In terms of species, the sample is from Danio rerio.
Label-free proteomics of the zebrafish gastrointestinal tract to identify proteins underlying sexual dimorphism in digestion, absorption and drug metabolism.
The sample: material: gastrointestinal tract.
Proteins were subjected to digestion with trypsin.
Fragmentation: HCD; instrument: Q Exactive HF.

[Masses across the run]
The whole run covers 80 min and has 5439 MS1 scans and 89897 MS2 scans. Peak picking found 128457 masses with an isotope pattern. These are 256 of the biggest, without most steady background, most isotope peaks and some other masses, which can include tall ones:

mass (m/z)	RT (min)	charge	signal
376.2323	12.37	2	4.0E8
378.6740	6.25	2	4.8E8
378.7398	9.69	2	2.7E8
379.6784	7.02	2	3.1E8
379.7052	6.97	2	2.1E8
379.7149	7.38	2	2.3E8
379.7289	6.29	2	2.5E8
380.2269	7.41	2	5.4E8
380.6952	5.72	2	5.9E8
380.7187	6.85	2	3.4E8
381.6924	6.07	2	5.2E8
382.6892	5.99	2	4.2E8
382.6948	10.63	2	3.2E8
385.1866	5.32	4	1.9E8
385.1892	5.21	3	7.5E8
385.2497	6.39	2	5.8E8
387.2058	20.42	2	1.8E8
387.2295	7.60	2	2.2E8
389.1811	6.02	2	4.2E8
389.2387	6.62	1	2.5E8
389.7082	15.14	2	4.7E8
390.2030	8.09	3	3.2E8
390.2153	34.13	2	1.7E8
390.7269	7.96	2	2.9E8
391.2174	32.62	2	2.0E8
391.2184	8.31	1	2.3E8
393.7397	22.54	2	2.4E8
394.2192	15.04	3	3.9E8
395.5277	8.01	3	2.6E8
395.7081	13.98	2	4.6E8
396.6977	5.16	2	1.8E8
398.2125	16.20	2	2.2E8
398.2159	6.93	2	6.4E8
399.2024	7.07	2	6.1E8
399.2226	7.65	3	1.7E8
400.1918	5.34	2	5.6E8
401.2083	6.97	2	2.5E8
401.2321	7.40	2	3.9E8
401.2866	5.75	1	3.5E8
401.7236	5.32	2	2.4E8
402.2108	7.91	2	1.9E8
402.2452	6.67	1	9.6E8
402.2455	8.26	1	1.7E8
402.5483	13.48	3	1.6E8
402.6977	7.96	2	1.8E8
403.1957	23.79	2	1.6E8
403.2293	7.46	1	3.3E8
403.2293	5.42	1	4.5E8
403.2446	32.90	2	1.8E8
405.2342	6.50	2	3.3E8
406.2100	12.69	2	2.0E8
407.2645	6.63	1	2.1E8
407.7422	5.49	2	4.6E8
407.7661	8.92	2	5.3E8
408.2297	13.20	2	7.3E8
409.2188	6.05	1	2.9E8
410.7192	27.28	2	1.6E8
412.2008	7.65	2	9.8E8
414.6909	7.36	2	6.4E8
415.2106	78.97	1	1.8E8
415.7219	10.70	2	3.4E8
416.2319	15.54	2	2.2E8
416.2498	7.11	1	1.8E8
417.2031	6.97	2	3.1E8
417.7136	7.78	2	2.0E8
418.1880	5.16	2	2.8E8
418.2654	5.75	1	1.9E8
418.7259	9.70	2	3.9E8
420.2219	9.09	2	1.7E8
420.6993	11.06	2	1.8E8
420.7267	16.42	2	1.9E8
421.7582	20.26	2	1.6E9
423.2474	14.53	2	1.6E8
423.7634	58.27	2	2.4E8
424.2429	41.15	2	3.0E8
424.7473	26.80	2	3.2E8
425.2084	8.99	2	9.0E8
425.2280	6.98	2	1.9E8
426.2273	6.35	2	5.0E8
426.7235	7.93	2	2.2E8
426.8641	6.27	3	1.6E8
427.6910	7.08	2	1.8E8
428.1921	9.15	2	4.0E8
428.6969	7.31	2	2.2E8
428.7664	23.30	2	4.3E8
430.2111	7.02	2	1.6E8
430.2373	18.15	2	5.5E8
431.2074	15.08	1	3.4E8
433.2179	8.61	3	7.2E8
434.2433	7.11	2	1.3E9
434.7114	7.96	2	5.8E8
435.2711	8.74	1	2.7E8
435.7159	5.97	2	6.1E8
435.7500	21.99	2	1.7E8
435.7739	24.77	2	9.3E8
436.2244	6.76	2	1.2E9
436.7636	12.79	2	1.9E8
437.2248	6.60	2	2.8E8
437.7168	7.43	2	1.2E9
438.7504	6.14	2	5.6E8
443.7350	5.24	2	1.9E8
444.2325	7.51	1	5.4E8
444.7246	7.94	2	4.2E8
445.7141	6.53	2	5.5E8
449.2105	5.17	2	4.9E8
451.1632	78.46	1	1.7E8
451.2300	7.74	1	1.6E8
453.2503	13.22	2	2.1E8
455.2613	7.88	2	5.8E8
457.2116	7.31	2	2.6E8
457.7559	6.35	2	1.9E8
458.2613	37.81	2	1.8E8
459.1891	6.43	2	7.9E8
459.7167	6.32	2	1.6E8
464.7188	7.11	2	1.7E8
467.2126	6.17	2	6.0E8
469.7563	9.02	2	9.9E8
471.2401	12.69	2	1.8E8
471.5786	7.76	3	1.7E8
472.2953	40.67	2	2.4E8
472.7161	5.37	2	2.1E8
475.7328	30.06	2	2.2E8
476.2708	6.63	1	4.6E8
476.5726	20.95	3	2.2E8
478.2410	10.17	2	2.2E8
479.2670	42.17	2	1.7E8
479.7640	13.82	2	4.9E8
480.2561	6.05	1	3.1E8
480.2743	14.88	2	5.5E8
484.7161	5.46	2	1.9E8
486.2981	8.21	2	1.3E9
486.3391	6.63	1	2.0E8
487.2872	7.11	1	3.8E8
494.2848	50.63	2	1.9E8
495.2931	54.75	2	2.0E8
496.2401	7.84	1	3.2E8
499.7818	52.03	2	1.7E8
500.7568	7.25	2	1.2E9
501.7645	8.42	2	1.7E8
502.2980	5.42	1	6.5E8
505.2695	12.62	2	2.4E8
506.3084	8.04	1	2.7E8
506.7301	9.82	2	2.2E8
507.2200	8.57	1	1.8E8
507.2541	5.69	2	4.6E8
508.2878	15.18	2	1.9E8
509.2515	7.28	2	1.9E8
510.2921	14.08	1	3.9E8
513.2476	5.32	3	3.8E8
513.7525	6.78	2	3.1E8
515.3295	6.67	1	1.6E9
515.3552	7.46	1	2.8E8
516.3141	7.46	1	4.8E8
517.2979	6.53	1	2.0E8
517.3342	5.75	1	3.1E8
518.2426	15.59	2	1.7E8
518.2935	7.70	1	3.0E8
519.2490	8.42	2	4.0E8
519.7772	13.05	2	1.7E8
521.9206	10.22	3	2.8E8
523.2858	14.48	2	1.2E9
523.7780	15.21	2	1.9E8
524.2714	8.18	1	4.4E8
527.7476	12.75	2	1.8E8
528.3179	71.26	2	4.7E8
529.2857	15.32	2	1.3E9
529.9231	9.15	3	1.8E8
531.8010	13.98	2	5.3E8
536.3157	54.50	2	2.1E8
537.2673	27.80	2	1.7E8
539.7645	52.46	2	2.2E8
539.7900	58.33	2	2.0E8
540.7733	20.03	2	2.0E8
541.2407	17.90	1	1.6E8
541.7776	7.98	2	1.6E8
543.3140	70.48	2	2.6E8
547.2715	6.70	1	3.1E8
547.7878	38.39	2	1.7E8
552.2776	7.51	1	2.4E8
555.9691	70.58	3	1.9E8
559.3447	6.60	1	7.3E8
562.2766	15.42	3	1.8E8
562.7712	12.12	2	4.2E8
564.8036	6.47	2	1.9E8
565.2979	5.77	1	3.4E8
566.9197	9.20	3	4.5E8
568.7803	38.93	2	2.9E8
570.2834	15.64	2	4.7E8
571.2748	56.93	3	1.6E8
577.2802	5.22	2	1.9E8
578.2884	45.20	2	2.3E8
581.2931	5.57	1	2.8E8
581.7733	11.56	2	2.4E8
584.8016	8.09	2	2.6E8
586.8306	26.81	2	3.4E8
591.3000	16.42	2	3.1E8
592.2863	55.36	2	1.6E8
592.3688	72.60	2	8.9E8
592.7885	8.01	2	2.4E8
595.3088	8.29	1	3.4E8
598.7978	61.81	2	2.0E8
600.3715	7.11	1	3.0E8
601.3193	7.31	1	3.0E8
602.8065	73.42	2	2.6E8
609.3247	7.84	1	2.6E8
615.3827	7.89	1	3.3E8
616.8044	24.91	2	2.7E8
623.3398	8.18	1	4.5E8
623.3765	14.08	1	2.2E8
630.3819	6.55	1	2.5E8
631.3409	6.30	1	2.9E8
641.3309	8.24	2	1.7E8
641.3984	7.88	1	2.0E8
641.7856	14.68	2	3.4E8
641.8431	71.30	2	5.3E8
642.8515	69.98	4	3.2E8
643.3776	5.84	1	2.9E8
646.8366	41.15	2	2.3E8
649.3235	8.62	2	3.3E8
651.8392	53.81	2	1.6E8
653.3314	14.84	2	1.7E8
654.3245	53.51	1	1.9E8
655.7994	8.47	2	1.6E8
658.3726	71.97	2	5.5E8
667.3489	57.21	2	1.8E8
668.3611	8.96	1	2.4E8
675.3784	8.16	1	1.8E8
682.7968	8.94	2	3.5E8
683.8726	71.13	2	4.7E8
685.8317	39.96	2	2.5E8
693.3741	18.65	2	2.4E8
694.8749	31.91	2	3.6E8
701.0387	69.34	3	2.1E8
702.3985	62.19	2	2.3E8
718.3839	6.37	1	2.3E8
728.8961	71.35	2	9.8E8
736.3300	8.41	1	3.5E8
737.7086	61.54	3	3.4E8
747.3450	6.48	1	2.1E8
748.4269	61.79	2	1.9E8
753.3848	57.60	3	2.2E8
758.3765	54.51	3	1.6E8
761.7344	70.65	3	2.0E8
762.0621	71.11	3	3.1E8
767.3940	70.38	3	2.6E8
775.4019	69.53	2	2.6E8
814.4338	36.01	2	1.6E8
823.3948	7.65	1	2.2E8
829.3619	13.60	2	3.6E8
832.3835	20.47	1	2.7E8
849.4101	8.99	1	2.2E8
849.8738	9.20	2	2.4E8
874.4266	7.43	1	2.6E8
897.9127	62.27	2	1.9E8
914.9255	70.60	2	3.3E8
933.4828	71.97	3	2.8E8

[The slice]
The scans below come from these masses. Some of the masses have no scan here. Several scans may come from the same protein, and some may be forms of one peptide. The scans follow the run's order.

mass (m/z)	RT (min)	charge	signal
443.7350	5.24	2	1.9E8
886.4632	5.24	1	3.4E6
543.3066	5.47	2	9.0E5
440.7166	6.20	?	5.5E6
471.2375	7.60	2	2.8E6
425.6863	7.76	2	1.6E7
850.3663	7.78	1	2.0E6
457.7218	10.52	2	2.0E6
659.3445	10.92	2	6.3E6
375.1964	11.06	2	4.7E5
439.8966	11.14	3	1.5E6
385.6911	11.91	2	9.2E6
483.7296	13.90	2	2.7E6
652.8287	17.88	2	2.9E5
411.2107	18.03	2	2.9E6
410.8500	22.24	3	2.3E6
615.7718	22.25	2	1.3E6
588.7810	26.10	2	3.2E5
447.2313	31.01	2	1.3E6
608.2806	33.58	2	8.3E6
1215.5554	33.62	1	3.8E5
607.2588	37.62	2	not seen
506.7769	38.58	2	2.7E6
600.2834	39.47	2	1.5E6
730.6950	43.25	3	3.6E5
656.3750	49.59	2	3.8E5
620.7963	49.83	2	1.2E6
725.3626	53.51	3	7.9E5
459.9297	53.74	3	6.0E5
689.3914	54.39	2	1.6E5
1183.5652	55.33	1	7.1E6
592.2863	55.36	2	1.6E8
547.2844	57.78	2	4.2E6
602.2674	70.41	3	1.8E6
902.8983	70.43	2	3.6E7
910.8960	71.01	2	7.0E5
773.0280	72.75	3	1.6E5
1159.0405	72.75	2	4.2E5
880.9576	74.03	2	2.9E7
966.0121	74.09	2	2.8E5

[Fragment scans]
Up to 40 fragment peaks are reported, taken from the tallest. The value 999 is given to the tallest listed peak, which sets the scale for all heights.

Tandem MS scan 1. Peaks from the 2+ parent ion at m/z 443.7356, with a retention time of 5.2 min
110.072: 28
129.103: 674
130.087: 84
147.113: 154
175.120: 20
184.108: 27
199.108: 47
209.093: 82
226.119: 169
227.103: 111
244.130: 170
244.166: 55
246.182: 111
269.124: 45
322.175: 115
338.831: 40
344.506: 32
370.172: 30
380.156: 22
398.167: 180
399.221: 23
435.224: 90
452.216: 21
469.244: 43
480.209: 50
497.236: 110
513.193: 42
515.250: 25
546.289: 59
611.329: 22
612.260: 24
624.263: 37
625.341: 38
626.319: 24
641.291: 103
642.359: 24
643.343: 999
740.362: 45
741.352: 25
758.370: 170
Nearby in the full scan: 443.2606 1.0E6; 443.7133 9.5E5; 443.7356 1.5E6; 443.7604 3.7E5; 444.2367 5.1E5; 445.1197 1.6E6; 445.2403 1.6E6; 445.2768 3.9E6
Proposed sequence: KDPGNEVK - 99%
Source protein: Enoyl-CoA delta isomerase 2 isoform X1 (eci2, A0AC58IQ61)
Matched peaks:
y1 147.113
y2 246.182
y5 546.289
y6 643.343
y6 2+ 322.175
y7 758.370
b2 244.130
b6 641.291
b7 740.362
y1-H2O 129.103
y1-NH3 130.087
y6-NH3 626.319
b2-H2O 226.119
b2-NH3 227.103
b6-NH3 624.263
prec-NH3 2+ 435.224
int PGN 269.124
int PGNE 398.167
int PGNEV 497.236

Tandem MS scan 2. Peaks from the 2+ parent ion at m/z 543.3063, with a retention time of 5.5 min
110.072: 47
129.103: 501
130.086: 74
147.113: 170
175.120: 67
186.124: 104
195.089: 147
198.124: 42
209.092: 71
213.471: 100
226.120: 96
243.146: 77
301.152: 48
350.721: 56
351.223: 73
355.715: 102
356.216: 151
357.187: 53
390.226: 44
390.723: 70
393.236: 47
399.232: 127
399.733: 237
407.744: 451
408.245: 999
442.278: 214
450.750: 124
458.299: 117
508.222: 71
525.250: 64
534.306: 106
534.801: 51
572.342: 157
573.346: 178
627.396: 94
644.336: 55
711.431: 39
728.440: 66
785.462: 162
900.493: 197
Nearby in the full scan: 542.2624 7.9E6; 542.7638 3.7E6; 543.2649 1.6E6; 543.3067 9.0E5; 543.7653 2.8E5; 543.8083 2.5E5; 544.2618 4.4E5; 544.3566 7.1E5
Proposed sequence: GKDGTGKPIGR - 99%
Source protein: Phospholipid scramblase (plscr3b, Q6NY24)
Matched peaks:
y1 175.120
y4 442.278
y6 627.396
y7 728.440
y8 785.462
y8 2+ 393.236
y9 900.493
y9 2+ 450.750
b2 186.124
b3 301.152
b7 644.336
y7-NH3 2+ 356.216
prec-H2O 2+ 534.306

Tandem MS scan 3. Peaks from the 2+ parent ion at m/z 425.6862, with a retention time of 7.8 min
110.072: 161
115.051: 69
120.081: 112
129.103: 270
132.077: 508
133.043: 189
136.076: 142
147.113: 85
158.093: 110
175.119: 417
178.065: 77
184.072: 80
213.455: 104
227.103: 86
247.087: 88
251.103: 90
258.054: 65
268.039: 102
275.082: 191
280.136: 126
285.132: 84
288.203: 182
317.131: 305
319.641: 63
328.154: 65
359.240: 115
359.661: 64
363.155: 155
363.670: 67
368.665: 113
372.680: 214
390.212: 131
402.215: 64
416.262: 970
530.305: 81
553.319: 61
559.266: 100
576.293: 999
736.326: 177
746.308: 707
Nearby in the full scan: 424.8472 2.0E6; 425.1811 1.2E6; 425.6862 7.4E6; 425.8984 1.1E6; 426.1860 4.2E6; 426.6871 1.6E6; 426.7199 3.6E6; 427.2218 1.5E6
Proposed sequence: NC(+57.02)C(+57.02)GALR - 99%
Source protein: Phospholipid scramblase (plscr3b, Q6NY24)
Matched peaks:
y1 175.119
y2 288.203
y3 359.240
y4 416.262
y5 576.293
y6 736.326
y6 2+ 368.665
b2 275.082
y1-NH3 158.093
y5-NH3 559.266
y5-NH3 2+ 280.136
b2-NH3 258.054
a2 247.087
immonium C(cam) 133.043

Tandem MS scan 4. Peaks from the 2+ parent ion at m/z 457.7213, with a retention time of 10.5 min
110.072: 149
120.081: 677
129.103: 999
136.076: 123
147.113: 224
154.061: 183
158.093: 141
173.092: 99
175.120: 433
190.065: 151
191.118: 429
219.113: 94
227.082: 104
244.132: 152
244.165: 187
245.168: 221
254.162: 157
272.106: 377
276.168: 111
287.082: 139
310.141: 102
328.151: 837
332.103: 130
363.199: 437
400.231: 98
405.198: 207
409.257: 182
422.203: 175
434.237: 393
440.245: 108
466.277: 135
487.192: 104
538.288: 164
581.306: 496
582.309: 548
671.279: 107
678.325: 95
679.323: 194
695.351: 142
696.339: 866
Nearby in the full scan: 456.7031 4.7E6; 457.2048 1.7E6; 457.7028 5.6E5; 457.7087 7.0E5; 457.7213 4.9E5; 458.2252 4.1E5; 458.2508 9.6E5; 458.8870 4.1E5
Proposed sequence: AFDDYKR - 99%
Source protein: Caspase-6 (casp6a, Q52KK6)
Matched peaks:
y1 175.120
y3 466.277
y4 581.306
y5 696.339
y6 2+ 422.203
b2 219.113
y1-NH3 158.093
y5-H2O 678.325
a2 191.118
immonium F 120.081
immonium Y 136.076

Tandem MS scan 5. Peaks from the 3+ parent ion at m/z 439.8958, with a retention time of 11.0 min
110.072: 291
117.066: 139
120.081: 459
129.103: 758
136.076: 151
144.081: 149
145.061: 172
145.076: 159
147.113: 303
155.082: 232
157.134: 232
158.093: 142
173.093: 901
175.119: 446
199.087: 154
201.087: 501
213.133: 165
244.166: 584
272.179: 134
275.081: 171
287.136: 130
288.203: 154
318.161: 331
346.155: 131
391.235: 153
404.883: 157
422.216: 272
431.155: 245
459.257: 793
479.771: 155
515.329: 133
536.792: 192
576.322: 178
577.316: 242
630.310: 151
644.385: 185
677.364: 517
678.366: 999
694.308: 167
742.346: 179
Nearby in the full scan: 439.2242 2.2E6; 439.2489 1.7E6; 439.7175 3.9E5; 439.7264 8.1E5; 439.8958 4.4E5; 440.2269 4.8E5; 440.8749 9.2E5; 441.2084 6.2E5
Proposed sequence: SGTNADKENLIR - 90%
Source protein: Caspase-6 (casp6a, Q52KK6)
Matched peaks:
y1 175.119
y2 288.203
y4 515.329
y8 2+ 479.771
y9 2+ 536.792
b2 145.061
y1-NH3 158.093
a2 117.066

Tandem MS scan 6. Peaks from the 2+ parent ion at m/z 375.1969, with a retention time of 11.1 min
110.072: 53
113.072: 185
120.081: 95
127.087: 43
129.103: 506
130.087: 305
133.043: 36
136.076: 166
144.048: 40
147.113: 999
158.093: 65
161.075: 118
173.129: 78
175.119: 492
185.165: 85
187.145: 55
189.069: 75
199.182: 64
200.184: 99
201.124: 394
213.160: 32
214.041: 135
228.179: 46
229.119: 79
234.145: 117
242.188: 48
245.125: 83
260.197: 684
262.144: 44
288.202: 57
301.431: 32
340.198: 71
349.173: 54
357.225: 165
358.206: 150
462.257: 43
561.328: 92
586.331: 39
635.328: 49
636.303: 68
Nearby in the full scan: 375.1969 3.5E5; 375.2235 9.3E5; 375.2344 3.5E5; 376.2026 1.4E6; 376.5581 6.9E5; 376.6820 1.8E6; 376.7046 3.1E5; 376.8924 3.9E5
Proposed sequence: GMVIDSK - 75%; alternatively anything else - 25%
Source protein: Carboxypeptidase D isoform X1 (cpda, A0ACD6B5H7), if the peptide is right
Matched peaks:
y1 147.113
y2 234.145
y3 349.173
y4 462.257
y5 561.328
b2 189.069
y1-H2O 129.103
y1-NH3 130.087
a2 161.075

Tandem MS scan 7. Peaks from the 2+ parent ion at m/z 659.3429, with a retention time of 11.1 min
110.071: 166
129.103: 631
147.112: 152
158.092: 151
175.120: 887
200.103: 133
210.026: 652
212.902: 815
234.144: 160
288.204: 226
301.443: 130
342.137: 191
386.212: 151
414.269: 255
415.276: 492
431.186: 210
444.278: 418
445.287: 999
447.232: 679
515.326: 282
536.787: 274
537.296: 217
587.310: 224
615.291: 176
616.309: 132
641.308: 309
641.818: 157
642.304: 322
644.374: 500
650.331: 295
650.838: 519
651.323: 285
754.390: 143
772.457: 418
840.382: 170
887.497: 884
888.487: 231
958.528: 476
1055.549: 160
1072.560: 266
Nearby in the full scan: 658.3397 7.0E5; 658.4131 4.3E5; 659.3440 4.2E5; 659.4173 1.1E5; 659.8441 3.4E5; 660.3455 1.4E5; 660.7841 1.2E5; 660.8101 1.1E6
The same neutral mass as scan 5, in a different charge state and at about the same time. The peaks in common include scan 5's y1, y2, y4 and y9 2+.
Proposed sequence: SGTNADKENLIR - 99%
Source protein: Caspase-6 (casp6a, Q52KK6)
Matched peaks:
y1 175.120
y2 288.204
y4 515.326
y5 644.374
y6 772.457
y7 887.497
y8 958.528
y9 1072.560
y9 2+ 536.787
y10 2+ 587.310
b5 431.186
y1-NH3 158.092
y9-NH3 1055.549
b4-H2O 342.137
prec-H2O 2+ 650.331
prec-NH3 2+ 650.838

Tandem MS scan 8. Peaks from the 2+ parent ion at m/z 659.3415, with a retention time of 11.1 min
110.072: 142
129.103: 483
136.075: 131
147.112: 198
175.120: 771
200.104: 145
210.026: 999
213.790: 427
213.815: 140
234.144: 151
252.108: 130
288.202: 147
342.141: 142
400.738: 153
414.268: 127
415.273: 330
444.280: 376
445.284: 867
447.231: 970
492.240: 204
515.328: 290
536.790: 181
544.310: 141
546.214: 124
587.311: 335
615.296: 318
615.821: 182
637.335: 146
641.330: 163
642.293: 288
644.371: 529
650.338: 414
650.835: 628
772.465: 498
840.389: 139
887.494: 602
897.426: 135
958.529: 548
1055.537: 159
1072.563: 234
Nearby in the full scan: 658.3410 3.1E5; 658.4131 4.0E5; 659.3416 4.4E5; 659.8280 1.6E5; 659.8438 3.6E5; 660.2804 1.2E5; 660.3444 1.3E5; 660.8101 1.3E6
The same precursor as scan 7 and at about the same time. Recurring here: scan 7's y4, y5, y6, y7, y8, y9, y9 2+ and y10 2+.
Proposed sequence: SGTNADKENLIR - 99%
Source protein: Caspase-6 (casp6a, Q52KK6)
Matched peaks:
y1 175.120
y2 288.202
y4 515.328
y5 644.371
y6 772.465
y7 887.494
y8 958.529
y9 1072.563
y9 2+ 536.790
y10 2+ 587.311
y11 2+ 615.821
b6 546.214
y9-NH3 1055.537
b4-H2O 342.141
prec-H2O 2+ 650.338
prec-H2O 2+ isotope 650.835

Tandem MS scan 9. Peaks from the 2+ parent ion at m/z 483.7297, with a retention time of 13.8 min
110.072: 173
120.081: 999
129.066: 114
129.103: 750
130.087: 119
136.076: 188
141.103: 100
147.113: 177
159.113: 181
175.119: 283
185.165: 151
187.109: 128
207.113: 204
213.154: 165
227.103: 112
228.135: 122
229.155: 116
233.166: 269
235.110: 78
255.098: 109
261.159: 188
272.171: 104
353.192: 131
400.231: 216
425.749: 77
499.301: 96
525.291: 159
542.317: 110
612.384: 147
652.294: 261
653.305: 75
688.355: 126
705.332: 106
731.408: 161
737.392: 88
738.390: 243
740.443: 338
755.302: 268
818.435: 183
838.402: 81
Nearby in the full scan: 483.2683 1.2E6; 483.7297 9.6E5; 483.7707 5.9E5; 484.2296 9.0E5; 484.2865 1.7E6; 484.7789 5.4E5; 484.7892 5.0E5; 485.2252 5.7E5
Proposed sequence: GASVEDFNK - 99%
Source protein: Enoyl-CoA delta isomerase 2 isoform X1 (eci2, A0AC58IQ61)
Matched peaks:
y1 147.113
y2 261.159
y5 652.294
y7 838.402
b2 129.066
y1-H2O 129.103
y1-NH3 130.087
immonium F 120.081

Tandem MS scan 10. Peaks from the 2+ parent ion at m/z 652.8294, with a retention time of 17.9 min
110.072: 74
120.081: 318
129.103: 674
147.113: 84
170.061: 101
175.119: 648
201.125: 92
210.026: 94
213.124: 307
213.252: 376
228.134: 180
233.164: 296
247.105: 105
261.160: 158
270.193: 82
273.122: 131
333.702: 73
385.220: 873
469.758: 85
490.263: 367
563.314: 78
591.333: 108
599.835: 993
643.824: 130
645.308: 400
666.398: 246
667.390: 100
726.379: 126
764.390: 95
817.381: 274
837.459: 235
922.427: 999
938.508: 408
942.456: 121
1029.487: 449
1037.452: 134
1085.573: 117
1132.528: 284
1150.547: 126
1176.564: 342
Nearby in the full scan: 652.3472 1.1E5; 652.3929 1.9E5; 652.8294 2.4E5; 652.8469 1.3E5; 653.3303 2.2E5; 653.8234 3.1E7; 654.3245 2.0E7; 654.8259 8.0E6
Proposed sequence: KFSSEYSSITR - 99%
Source protein: Carboxypeptidase D isoform X1 (cpda, A0ACD6B5H7)
Matched peaks:
y1 175.119
y5 563.314
y6 726.379
y8 942.456
y10 1176.564
b9 1029.487
prec-H2O 2+ 643.824
immonium F 120.081

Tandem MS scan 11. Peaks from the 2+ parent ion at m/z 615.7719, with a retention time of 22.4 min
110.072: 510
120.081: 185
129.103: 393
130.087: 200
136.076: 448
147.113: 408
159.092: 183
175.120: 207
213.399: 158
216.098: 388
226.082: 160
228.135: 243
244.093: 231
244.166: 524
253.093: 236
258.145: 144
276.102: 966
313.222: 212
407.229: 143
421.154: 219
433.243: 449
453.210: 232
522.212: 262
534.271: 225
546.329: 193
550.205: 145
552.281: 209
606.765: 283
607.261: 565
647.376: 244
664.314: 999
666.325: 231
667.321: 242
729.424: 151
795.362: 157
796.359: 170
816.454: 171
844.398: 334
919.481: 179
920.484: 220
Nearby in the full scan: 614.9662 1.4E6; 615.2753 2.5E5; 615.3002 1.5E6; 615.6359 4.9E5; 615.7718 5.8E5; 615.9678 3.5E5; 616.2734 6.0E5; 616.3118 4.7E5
Proposed sequence: QDWHPC(+57.02)YPK - 99%
Source protein: Phospholipid scramblase (plscr3b, Q6NY24)
Matched peaks:
y1 147.113
y2 244.166
y3 407.229
y5 664.314
b2 244.093
y1-H2O 129.103
y1-NH3 130.087
b2-H2O 226.082
b4-NH3 550.205
a2 216.098
prec-H2O 2+ 606.765
prec-NH3 2+ 607.261
int PC(+57.02)Y 421.154
immonium H 110.072
immonium Y 136.076
immonium W 159.092
Likely co-fragmented peptide: HDLSVNEEGSQTISAQK, charge 3, m/z 614.97; its peaks: b2 253.093, y4 433.243, b4 453.210, y5 546.329, b5 552.281, y6 647.376, b6 666.325, b7 795.362, y9 919.481

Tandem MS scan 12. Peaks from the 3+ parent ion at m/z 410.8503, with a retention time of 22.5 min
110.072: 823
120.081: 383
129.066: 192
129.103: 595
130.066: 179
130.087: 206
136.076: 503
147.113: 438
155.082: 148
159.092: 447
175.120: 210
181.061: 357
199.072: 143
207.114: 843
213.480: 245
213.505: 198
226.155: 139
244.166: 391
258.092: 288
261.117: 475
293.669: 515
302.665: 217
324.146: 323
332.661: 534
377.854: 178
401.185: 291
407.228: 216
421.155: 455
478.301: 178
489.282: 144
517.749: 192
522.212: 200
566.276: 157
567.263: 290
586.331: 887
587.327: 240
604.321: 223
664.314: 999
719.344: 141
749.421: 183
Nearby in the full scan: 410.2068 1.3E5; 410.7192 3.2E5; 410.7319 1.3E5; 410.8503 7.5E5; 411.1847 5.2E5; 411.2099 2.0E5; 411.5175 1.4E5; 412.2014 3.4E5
The same neutral mass as scan 11, in a different charge state and at about the same time. Shared peaks include that scan's y1, y2, y3 and y5.
Proposed sequence: QDWHPC(+57.02)YPK - 99%
Source protein: Phospholipid scramblase (plscr3b, Q6NY24)
Matched peaks:
y1 147.113
y2 244.166
y3 407.228
y4 567.263
y5 664.314
y5 2+ 332.661
y1-H2O 129.103
y1-NH3 130.087
y2-H2O 226.155
y5-NH3 2+ 324.146
int PC(+57.02)Y 421.155
immonium H 110.072
immonium Y 136.076
immonium W 159.092

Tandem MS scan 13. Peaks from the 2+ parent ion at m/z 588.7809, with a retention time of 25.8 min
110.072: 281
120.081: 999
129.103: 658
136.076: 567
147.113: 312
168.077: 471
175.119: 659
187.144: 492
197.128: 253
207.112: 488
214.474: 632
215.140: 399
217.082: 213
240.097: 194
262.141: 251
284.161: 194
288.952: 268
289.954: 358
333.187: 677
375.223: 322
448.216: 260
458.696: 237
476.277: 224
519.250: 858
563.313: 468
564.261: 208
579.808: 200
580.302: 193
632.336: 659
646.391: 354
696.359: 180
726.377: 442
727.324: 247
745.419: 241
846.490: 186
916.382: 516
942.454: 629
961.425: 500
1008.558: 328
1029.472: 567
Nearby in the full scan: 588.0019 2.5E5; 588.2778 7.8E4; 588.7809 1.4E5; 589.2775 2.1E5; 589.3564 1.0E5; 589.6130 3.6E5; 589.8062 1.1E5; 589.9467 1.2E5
Against scan 10, the neutral mass is about 128.10 Da lighter. The peaks in common include scan 10's y1, y5, y6 and y8.
Proposed sequence: FSSEYSSITR - 99%
Source protein: Carboxypeptidase D isoform X1 (cpda, A0ACD6B5H7)
Matched peaks:
y1 175.119
y4 476.277
y5 563.313
y6 726.377
y8 942.454
y9 1029.472
a2 207.112
immonium F 120.081
immonium Y 136.076

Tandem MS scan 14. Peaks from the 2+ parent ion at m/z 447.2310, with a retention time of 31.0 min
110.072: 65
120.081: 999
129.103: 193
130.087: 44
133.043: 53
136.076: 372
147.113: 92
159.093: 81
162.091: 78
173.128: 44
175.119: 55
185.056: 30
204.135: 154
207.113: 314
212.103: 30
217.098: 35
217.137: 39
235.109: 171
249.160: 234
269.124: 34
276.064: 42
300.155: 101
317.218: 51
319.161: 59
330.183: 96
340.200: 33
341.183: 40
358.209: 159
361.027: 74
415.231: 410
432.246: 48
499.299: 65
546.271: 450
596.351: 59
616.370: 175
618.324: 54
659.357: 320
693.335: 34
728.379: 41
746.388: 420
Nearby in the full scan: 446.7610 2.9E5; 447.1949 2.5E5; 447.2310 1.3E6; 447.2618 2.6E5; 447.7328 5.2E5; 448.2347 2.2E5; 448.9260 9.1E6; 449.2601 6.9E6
Proposed sequence: FSIMGPNK - 99%
Source protein: Phospholipid scramblase (plscr3b, Q6NY24)
Matched peaks:
y1 147.113
y3 358.209
y4 415.231
y5 546.271
y6 659.357
y6 2+ 330.183
y7 746.388
b2 235.109
y1-H2O 129.103
y1-NH3 130.087
y3-H2O 340.200
y3-NH3 341.183
y7-H2O 728.379
b2-H2O 217.098
a2 207.113
int PN 212.103
int GPN 269.124
immonium F 120.081

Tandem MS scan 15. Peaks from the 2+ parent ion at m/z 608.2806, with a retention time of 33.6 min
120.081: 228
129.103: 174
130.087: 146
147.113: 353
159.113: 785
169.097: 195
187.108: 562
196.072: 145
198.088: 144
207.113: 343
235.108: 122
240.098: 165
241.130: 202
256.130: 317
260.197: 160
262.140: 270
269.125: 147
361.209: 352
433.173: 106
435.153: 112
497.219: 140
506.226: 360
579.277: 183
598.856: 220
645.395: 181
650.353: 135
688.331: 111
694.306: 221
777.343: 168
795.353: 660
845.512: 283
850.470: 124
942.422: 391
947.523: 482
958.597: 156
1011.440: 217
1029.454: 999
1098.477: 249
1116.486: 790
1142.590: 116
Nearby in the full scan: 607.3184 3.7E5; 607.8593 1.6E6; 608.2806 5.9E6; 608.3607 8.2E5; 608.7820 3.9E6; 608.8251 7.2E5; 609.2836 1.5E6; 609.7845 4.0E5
Proposed sequence: VSSFTDW(+31.99)VDK - 90%
Source protein: Ela3l protein (ela3l, Q504D4)
Matched peaks:
y1 147.113
y2 262.140
y3 361.209
y4 579.277
y5 694.306
y6 795.353
y7 942.422
y8 1029.454
y9 1116.486
b2 187.108
y1-H2O 129.103
y1-NH3 130.087
y6-H2O 777.343
y8-H2O 1011.440
y8-H2O 2+ 506.226
y9-H2O 1098.477
b2-H2O 169.097
b3-H2O 256.130
a2 159.113
int SF-CO 207.113
int SF 235.108
int DW(+31.99)V 433.173
int TDW(+31.99) 435.153
immonium F 120.081

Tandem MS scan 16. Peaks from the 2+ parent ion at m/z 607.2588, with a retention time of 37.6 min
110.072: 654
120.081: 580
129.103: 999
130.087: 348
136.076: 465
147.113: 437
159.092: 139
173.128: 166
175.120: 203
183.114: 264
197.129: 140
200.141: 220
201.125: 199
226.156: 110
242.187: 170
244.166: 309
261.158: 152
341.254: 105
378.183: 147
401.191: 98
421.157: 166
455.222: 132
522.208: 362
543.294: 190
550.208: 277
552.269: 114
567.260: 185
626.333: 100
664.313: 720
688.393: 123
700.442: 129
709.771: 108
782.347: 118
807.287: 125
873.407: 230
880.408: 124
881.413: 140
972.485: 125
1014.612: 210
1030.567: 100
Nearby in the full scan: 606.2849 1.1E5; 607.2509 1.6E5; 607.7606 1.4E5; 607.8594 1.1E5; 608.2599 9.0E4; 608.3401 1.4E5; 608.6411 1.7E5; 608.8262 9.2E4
Relative to scan 12, the neutral mass is about 17.03 Da lighter. Recurring here: that scan's y1, y2, y4 and y5.
Proposed sequence: (-17.03)-QDWHPC(+57.02)YPK - 99%
Source protein: Phospholipid scramblase (plscr3b, Q6NY24)
Matched peaks:
y1 147.113
y2 244.166
y4 567.260
y5 664.313
y6 2+ 401.191
b4 550.208
b6 807.287
y1-H2O 129.103
y1-NH3 130.087
y2-H2O 226.156
a4 522.208
int PC(+57.02)Y 421.157
immonium H 110.072
immonium Y 136.076
immonium W 159.092

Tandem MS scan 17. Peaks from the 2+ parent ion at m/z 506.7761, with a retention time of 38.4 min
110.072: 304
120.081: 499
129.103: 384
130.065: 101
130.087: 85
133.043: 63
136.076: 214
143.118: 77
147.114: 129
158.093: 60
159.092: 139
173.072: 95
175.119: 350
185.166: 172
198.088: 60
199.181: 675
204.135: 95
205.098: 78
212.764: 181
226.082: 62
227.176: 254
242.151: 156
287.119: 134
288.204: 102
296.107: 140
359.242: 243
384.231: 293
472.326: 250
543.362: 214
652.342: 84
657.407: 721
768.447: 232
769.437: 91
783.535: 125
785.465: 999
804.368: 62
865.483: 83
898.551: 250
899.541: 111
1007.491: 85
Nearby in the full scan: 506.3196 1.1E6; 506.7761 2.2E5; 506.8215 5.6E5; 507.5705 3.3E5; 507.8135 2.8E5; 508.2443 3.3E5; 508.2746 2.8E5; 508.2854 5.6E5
Proposed sequence: FGQAFTTLK - 90%
Source protein: D-aspartate oxidase (ddo, A0A0R4IZE6)
Matched peaks:
y1 147.114
y8 865.483
b2 205.098
y1-H2O 129.103
y1-NH3 130.087
immonium F 120.081

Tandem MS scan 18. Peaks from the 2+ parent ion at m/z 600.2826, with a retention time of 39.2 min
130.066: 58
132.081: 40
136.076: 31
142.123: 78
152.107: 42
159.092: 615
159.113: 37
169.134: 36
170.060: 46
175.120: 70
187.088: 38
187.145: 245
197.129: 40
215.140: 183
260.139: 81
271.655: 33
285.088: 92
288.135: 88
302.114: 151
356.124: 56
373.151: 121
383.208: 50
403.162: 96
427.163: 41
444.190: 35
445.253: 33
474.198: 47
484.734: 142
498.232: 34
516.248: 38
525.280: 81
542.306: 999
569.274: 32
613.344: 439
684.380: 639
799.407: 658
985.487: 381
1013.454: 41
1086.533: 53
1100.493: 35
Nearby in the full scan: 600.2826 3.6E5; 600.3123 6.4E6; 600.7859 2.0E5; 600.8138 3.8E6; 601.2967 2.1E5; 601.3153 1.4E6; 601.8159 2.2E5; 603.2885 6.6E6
Proposed sequence: no peptide assigned

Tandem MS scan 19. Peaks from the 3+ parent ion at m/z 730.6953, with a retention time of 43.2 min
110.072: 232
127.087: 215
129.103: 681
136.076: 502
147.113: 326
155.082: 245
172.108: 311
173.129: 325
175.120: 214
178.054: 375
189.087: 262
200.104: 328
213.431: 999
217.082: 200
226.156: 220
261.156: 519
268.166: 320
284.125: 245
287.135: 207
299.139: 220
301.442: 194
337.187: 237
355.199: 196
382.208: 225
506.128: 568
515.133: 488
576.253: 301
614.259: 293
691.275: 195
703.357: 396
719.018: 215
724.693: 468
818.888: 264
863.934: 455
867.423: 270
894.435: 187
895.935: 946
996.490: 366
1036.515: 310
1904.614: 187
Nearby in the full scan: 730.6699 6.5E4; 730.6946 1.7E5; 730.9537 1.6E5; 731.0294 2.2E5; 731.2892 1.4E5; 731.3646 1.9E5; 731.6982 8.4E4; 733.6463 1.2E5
Proposed sequence: QATVGPC(+57.02)NTPKPGM(+15.99)LDFVNK - 90%
Source protein: Enoyl-CoA delta isomerase 2 isoform X1 (eci2, A0AC58IQ61)
Matched peaks:
y1 147.113
y2 261.156
y9 1036.515
y14 2+ 818.888
y15 2+ 867.423
y16 2+ 895.935
b2 200.104
y1-H2O 129.103
y16-CH4SO 2+ 863.934
b3-NH3 284.125
b4-H2O 382.208
a2 172.108
prec-H2O 3+ 724.693
int TVGP 355.199

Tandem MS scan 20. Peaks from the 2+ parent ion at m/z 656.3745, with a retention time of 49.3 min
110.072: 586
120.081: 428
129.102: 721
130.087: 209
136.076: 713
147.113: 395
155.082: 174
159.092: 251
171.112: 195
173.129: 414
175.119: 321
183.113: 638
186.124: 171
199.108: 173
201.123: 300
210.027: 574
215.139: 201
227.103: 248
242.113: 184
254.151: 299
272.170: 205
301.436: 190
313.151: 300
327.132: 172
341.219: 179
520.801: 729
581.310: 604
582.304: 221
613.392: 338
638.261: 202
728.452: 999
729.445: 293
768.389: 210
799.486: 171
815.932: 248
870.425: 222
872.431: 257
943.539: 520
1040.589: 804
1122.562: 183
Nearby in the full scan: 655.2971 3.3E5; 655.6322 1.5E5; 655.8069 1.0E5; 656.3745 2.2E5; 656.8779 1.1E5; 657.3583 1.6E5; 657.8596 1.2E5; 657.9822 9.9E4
Proposed sequence: VTAPGSAPVLFPR - 99%
Source protein: Uncharacterized protein LOC100332077 isoform 1 precursor (cabz01076234.2, A0AB13A9L4)
Matched peaks:
y1 175.119
y2 272.170
y6 728.452
y7 799.486
y9 943.539
y10 2+ 520.801
b2 201.123
b11 1040.589
b2-H2O 183.113
b3-H2O 254.151
a2 173.129
int PG 155.082
int PGS 242.113
int APGS 313.151
immonium F 120.081

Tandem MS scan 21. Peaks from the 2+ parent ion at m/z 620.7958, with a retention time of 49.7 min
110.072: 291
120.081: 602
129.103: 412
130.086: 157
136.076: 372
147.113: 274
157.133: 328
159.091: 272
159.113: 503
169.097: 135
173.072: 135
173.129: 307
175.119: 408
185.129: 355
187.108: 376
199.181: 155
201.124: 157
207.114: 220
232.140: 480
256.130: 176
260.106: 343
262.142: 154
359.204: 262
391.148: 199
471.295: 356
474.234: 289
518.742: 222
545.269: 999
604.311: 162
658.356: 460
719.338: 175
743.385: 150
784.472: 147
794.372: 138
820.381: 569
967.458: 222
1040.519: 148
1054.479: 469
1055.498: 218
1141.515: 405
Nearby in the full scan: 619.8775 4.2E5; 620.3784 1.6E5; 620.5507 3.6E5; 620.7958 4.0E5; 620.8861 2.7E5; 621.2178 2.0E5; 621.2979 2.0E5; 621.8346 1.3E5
Proposed sequence: VSSFTDWVD(+57.02)K - 30%; alternatively VSSFTD(+57.02)WVDK - 20%; alternatively anything else - 50%
Positional isomers that this scan does not fully resolve.
Source protein: Ela3l protein (ela3l, Q504D4), if the peptide is right
Matched peaks, taking the likeliest candidate:
y1 147.113
y4 604.311
y5 719.338
y6 820.381
y7 967.458
y8 1054.479
y9 1141.515
b2 187.108
y1-H2O 129.103
y1-NH3 130.086
y8-H2O 2+ 518.742
b2-H2O 169.097
b3-H2O 256.130
a2 159.113
immonium F 120.081
immonium W 159.091

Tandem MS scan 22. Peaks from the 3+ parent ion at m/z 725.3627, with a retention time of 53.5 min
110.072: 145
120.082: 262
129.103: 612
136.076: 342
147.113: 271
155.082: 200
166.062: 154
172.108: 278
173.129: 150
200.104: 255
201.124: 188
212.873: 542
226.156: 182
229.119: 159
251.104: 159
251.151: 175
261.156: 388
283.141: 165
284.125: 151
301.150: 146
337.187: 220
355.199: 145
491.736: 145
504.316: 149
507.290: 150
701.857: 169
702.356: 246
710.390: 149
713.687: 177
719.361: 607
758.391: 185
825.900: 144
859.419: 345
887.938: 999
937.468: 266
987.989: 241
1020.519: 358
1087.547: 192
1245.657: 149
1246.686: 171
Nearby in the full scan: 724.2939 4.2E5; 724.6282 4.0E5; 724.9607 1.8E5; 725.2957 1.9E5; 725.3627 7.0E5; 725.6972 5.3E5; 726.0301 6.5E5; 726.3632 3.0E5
Against scan 19, the neutral mass is about 16.00 Da lighter. Shared peaks include scan 19's b2, y1 and y2. Shifted by that mass, divided by the ion's charge: that scan's y9 to 1020.519, y15 2+ to 859.419, y16 2+ to 887.938.
Proposed sequence: QATVGPC(+57.02)NTPKPGMLDFVNK - 90%
Source protein: Enoyl-CoA delta isomerase 2 isoform X1 (eci2, A0AC58IQ61)
Matched peaks:
y1 147.113
y2 261.156
y4 507.290
y9 1020.519
y11 1245.657
y15 2+ 859.419
y16 2+ 887.938
y17 2+ 937.468
y18 2+ 987.989
b2 200.104
b3 301.150
y1-H2O 129.103
b3-H2O 283.141
b3-NH3 284.125
b16-NH3 2+ 825.900
a2 172.108
prec-H2O 3+ 719.361
prec 2+ 1087.547
int GP 155.082
int TV-CO 173.129
int TV 201.124
int PK 226.156
int LD 229.119
int TVGP 355.199
immonium F 120.082

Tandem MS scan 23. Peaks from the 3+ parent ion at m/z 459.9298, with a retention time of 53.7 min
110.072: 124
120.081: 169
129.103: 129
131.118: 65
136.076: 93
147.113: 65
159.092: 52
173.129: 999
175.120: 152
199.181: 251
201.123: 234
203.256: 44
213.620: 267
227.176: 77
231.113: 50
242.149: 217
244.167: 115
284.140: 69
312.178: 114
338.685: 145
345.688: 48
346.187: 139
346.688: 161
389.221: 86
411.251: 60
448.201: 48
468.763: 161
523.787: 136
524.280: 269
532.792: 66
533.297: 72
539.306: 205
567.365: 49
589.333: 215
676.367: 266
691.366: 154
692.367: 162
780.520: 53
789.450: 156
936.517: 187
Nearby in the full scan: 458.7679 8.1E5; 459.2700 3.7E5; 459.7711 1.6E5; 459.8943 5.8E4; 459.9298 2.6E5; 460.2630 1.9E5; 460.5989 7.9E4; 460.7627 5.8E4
Proposed sequence: SLLQFIHQVHR - 99%
Source protein: Carboxypeptidase D isoform X1 (cpda, A0ACD6B5H7)
Matched peaks:
y1 175.120
y2 312.178
y3 411.251
y4 539.306
y5 676.367
y5 2+ 338.685
y6 789.450
y7 936.517
y7 2+ 468.763
y8 2+ 532.792
b2 201.123
b5 589.333
y8-NH3 2+ 524.280
a2 173.129
int LL-CO 199.181
int LL 227.176
int LQ 242.149
int LQF 389.221
immonium H 110.072
immonium F 120.081
y8 2+ isotope 533.297

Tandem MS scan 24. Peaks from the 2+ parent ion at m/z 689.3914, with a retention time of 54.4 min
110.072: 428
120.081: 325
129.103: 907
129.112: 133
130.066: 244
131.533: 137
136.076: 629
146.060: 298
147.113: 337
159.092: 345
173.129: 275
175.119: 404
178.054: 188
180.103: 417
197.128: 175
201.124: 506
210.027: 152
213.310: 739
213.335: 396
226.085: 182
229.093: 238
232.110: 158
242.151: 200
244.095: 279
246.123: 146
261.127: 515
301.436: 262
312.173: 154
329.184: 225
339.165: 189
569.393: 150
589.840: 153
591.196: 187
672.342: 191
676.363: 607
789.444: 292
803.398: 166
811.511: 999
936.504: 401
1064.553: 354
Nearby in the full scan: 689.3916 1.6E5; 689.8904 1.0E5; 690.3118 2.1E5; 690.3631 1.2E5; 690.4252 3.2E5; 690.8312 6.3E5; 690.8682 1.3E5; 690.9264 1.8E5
Same neutral mass as scan 23, in a different charge state. Recurring here: that scan's b2, y1, y2, y5, y6 and y7.
Proposed sequence: SLLQFIHQVHR - 99%
Source protein: Carboxypeptidase D isoform X1 (cpda, A0ACD6B5H7)
Matched peaks:
y1 175.119
y2 312.173
y5 676.363
y6 789.444
y7 936.504
b2 201.124
a2 173.129
immonium H 110.072
immonium F 120.081
immonium R 129.112

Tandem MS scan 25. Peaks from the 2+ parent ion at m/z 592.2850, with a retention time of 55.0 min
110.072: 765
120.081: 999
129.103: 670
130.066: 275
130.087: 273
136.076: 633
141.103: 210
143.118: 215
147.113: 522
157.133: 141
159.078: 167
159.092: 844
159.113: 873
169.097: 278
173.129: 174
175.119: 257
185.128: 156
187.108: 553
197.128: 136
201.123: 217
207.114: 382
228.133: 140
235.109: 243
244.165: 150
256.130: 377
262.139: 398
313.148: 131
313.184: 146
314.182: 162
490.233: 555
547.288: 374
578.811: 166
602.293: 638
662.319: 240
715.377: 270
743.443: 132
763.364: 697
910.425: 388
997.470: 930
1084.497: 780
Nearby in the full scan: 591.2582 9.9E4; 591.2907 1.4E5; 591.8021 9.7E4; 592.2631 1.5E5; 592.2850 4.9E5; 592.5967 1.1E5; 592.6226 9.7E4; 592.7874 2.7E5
Compared with scan 15, this peptide measures about 31.99 Da lighter. The peaks in common include that scan's b2, y1 and y2. Shifted by that mass: that scan's y4 to 547.288, y5 to 662.319, y6 to 763.364, y7 to 910.425, y8 to 997.470.
Proposed sequence: VSSFTDWVDK - 99%
Source protein: Ela3l protein (ela3l, Q504D4)
Matched peaks:
y1 147.113
y2 262.139
y4 547.288
y5 662.319
y6 763.364
y7 910.425
y8 997.470
y9 1084.497
b2 187.108
y1-H2O 129.103
y1-NH3 130.087
y8-H2O 2+ 490.233
b2-H2O 169.097
b3-H2O 256.130
a2 159.113
int SF-CO 207.114
int SF 235.109
immonium F 120.081
immonium W 159.092

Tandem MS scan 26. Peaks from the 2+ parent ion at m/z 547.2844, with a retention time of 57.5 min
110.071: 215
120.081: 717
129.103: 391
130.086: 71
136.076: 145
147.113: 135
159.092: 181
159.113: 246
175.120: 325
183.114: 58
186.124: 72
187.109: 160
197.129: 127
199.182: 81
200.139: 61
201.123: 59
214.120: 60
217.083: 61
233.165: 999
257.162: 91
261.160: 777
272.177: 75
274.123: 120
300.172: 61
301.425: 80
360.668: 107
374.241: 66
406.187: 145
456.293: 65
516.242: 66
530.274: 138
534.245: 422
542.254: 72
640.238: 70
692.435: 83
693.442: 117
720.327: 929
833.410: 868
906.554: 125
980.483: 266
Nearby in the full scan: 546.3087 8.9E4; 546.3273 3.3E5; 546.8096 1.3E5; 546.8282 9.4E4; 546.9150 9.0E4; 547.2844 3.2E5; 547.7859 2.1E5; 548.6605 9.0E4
Proposed sequence: IFIWQAC(+57.02)R - 99%
Source protein: Caspase-6 (casp6a, Q52KK6)
Matched peaks:
y1 175.120
y3 406.187
y4 534.245
y5 720.327
y5 2+ 360.668
y6 833.410
y7 980.483
b2 261.160
b3 374.241
a2 233.165
int IW-CO 272.177
int IW 300.172
immonium F 120.081
immonium W 159.092

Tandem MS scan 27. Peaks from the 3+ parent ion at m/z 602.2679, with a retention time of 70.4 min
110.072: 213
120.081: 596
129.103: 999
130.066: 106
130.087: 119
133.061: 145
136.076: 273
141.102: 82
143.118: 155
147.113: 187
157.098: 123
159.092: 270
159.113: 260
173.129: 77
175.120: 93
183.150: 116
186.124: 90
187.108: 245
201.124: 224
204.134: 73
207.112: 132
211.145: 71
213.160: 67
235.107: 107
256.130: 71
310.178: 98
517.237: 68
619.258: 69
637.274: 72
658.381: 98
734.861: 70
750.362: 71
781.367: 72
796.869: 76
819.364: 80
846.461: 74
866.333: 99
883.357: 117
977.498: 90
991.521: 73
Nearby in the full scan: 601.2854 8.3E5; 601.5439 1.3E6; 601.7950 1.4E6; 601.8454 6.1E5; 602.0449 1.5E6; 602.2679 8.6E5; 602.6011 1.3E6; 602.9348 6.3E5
Proposed sequence: VSSFTDWVDKVM(+15.99)M(+15.99)NN - 90%
Source protein: Ela3l protein (ela3l, Q504D4)
Matched peaks:
y1 133.061
y7 883.357
b2 187.108
b6 637.274
y7-CH4SO 819.364
y7-NH3 866.333
b3-H2O 256.130
a2 159.113
immonium F 120.081
immonium W 159.092

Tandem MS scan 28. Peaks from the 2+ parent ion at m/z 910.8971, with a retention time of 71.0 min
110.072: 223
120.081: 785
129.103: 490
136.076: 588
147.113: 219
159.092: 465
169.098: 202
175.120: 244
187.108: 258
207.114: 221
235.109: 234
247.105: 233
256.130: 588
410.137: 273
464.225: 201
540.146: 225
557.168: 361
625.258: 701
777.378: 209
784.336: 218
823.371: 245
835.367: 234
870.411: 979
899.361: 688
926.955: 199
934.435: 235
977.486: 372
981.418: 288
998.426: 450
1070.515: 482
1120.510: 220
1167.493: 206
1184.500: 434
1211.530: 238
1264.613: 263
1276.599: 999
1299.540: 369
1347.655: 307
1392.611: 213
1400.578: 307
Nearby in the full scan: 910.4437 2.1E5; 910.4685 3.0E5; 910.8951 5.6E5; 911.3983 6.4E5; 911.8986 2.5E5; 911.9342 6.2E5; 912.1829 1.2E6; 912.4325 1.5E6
Compared with scan 15, the neutral mass is about 605.23 Da heavier. The peaks in common include scan 15's b2. Shifted by that mass: that scan's y4 to 1184.500 (y9 here), y5 to 1299.540 (y10 here), y6 to 1400.578 (y11 here).
Proposed sequence: VSSFTDWVDKVM(+15.99)M(+31.99)NN - 90%
Source protein: Ela3l protein (ela3l, Q504D4)
Matched peaks:
y2 247.105
y3 410.137
y4 557.168
y6 784.336
y7 899.361
y8 998.426
y9 1184.500
y10 1299.540
y11 1400.578
b2 187.108
b7 823.371
b11 1264.613
y4-NH3 540.146
y7-CH4SO 835.367
y8-CH4SO 934.435
y8-NH3 981.418
y9-CH4SO 1120.510
y9-NH3 1167.493
b2-H2O 169.098
b3-H2O 256.130
b12-CH4SO 1347.655
int SF-CO 207.114
int SF 235.109
immonium F 120.081
immonium W 159.092

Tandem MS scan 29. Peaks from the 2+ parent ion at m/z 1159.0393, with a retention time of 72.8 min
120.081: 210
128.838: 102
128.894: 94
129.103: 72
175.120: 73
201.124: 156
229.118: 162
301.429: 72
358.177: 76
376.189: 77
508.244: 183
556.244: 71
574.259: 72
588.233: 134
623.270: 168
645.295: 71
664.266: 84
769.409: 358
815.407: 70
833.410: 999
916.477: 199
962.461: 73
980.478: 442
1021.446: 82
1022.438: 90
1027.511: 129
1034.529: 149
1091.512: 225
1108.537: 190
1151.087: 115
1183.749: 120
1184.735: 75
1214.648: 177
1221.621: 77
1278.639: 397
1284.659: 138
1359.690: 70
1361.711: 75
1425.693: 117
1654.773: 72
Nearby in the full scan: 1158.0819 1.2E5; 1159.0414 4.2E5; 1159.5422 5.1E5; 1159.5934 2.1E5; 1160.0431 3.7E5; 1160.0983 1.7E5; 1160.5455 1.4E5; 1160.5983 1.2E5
Proposed sequence: EVFTDADNFGIQFPLDM(+15.99)DVK - 99%
Source protein: Phospholipid scramblase (plscr3b, Q6NY24)
Matched peaks:
y4 508.244
y5 623.270
y7 833.410
y8 980.478
y9 1108.537
y10 1221.621
y11 1278.639
y14 1654.773
b2 229.118
b3 376.189
y1-H2O 129.103
y7-CH4SO 769.409
y8-CH4SO 916.477
y8-H2O 962.461
y9-NH3 1091.512
y11-CH4SO 1214.648
y12-CH4SO 1361.711
b3-H2O 358.177
a2 201.124
int PLDM(+15.99)D 588.233
immonium F 120.081

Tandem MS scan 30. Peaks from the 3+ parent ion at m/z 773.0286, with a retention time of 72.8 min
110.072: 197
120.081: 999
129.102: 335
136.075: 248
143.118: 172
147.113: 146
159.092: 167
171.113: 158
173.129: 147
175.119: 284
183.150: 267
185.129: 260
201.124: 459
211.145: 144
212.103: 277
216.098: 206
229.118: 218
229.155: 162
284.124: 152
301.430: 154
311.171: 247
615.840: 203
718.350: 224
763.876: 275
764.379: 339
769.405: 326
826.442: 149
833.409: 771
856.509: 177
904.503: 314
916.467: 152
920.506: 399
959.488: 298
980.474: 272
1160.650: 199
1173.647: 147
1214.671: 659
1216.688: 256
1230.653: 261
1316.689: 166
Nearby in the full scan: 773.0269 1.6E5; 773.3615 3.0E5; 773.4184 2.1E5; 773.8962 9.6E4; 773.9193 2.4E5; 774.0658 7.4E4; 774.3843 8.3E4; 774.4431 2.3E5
Same neutral mass as scan 29, in a different charge state and at about the same time. The peaks in common include that scan's b2, y7 and y8.
Proposed sequence: EVFTDADNFGIQFPLDM(+15.99)DVK - 60%; alternatively anything else - 40%
Source protein: Phospholipid scramblase (plscr3b, Q6NY24), if the peptide is right
Matched peaks:
y1 147.113
y7 833.409
y8 980.474
b2 229.118
y1-H2O 129.102
y2-NH3 229.155
y6-H2O 718.350
y7-CH4SO 769.405
a2 201.124
immonium F 120.081

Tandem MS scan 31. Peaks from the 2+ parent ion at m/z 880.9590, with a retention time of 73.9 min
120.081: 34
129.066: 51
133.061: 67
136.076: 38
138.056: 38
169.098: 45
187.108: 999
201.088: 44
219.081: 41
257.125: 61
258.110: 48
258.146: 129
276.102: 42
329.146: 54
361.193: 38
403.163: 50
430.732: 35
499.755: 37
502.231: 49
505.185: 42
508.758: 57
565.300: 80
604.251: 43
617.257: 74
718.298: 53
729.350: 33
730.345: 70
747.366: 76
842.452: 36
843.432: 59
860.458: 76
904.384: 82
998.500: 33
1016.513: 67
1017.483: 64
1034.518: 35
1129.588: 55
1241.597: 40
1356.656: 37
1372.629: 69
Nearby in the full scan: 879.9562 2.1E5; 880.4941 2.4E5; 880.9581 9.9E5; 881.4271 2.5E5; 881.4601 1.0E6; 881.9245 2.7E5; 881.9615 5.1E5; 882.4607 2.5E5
Proposed sequence: QQYVDLISSLVGAEAPA - 90%
Source protein: Enoyl-CoA delta isomerase 2 isoform X1 (eci2, A0AC58IQ61)
Matched peaks:
y2 187.108
y3 258.146
b2 257.125
b6 747.366
b7 860.458
b9 1034.518
y2-H2O 169.098
b3-NH3 403.163
b4-NH3 502.231
b5-NH3 617.257
b6-NH3 730.345
b7-NH3 843.432
b9-H2O 1016.513
b9-NH3 1017.483
b10-H2O 1129.588
int GA 129.066
int AE 201.088
int GAE 258.110
int GAEA 329.146
immonium Y 136.076

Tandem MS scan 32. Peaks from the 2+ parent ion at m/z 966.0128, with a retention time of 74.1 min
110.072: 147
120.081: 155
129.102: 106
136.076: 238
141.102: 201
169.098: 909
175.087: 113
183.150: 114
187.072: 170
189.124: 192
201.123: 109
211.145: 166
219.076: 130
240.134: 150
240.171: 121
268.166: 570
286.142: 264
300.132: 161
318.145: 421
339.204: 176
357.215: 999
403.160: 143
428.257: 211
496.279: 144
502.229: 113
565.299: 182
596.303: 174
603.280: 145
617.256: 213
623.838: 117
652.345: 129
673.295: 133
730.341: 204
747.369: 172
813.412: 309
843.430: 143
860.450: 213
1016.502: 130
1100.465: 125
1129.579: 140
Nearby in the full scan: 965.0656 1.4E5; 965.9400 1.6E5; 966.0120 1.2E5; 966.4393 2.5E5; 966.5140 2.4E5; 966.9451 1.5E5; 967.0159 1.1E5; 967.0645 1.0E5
Compared with scan 31, this peptide measures about 170.11 Da heavier. The peaks in common include that scan's b6 and b7. Shifted by that mass: scan 31's y2 to 357.215 (y4 here), y3 to 428.257 (y5 here).
Proposed sequence: QQYVDLISSLVGAEAPAVA - 90%
Source protein: Enoyl-CoA delta isomerase 2 isoform X1 (eci2, A0AC58IQ61)
Matched peaks:
y2 189.124
y4 357.215
y5 428.257
b6 747.369
b7 860.450
y4-H2O 339.204
b3-NH3 403.160
b4-NH3 502.229
b5-NH3 617.256
b6-NH3 730.341
b7-NH3 843.430
b9-H2O 1016.502
b10-H2O 1129.579
int APA 240.134
int PAV 268.166
immonium Y 136.076

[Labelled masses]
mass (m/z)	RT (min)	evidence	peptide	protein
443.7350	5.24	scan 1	KDPGNEVK	eci2
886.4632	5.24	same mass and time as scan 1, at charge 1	KDPGNEVK	eci2
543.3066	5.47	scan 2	GKDGTGKPIGR	plscr3b
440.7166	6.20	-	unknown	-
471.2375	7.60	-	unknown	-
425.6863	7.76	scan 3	NC(+57.02)C(+57.02)GALR	plscr3b
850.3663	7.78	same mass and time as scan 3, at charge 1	NC(+57.02)C(+57.02)GALR	plscr3b
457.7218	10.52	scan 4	AFDDYKR	casp6a
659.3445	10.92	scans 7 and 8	SGTNADKENLIR	casp6a
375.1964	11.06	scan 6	GMVIDSK (uncertain)	cpda, if the peptide is right
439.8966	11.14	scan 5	SGTNADKENLIR	casp6a
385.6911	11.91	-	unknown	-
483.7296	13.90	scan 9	GASVEDFNK	eci2
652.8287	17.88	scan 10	KFSSEYSSITR	cpda
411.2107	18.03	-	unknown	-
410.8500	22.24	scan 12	QDWHPC(+57.02)YPK	plscr3b
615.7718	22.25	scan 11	QDWHPC(+57.02)YPK	plscr3b
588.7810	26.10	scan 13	FSSEYSSITR	cpda
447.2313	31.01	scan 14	FSIMGPNK	plscr3b
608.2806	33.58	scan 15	VSSFTDW(+31.99)VDK	ela3l
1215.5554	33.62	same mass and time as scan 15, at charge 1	VSSFTDW(+31.99)VDK	ela3l
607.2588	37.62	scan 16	(-17.03)-QDWHPC(+57.02)YPK	plscr3b
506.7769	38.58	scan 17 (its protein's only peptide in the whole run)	FGQAFTTLK	ddo (rests on one peptide)
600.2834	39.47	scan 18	unknown	-
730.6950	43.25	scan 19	QATVGPC(+57.02)NTPKPGM(+15.99)LDFVNK	eci2
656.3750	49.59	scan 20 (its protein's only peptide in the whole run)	VTAPGSAPVLFPR	Uncharacterized protein LOC100332077 isoform 1 precursor (A0AB13A9L4) (rests on one peptide)
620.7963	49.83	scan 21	VSSFTDWVD(+57.02)K (only a guess)	ela3l, if the peptide is right
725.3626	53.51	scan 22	QATVGPC(+57.02)NTPKPGMLDFVNK	eci2
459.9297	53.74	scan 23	SLLQFIHQVHR	cpda
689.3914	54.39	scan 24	SLLQFIHQVHR	cpda
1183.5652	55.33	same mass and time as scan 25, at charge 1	VSSFTDWVDK	ela3l
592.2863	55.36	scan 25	VSSFTDWVDK	ela3l
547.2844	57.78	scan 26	IFIWQAC(+57.02)R	casp6a
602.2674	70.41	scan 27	VSSFTDWVDKVM(+15.99)M(+15.99)NN	ela3l
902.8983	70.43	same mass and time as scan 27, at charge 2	VSSFTDWVDKVM(+15.99)M(+15.99)NN	ela3l
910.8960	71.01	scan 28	VSSFTDWVDKVM(+15.99)M(+31.99)NN	ela3l
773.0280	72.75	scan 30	EVFTDADNFGIQFPLDM(+15.99)DVK (uncertain)	plscr3b, if the peptide is right
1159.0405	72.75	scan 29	EVFTDADNFGIQFPLDM(+15.99)DVK	plscr3b
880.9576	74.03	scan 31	QQYVDLISSLVGAEAPA	eci2
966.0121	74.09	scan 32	QQYVDLISSLVGAEAPAVA	eci2

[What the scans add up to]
- Scans 1, 9, 19, 22, 31 and 32: 5 peptides of Enoyl-CoA delta isomerase 2 isoform X1 (eci2, A0AC58IQ61). These scans cover residues 2-10, 20-27, 36-55 and 74-92 of its 357 residues.
- Scans 2, 3, 11, 12, 14, 16 and 29: 5 peptides of Phospholipid scramblase (plscr3b, Q6NY24). These scans cover residues 146-152, 202-218, 243-253 and 264-283 of its 314 residues. Scan 30 may belong here too.
- Scans 4, 5, 7, 8 and 26: 3 peptides of Caspase-6 (casp6a, Q52KK6). These scans cover residues 75-86, 97-103 and 167-174 of its 298 residues.
- Scans 10, 13, 23 and 24: 3 peptides of Carboxypeptidase D isoform X1 (cpda, A0ACD6B5H7). These scans cover residues 486-496 and 756-766 of its 1350 residues. Scan 6 may belong here too.
- Scans 15, 25, 27 and 28: 2 peptides of Ela3l protein (ela3l, Q504D4). These scans cover residues 187-201 of its 201 residues. Scan 21 may belong here too.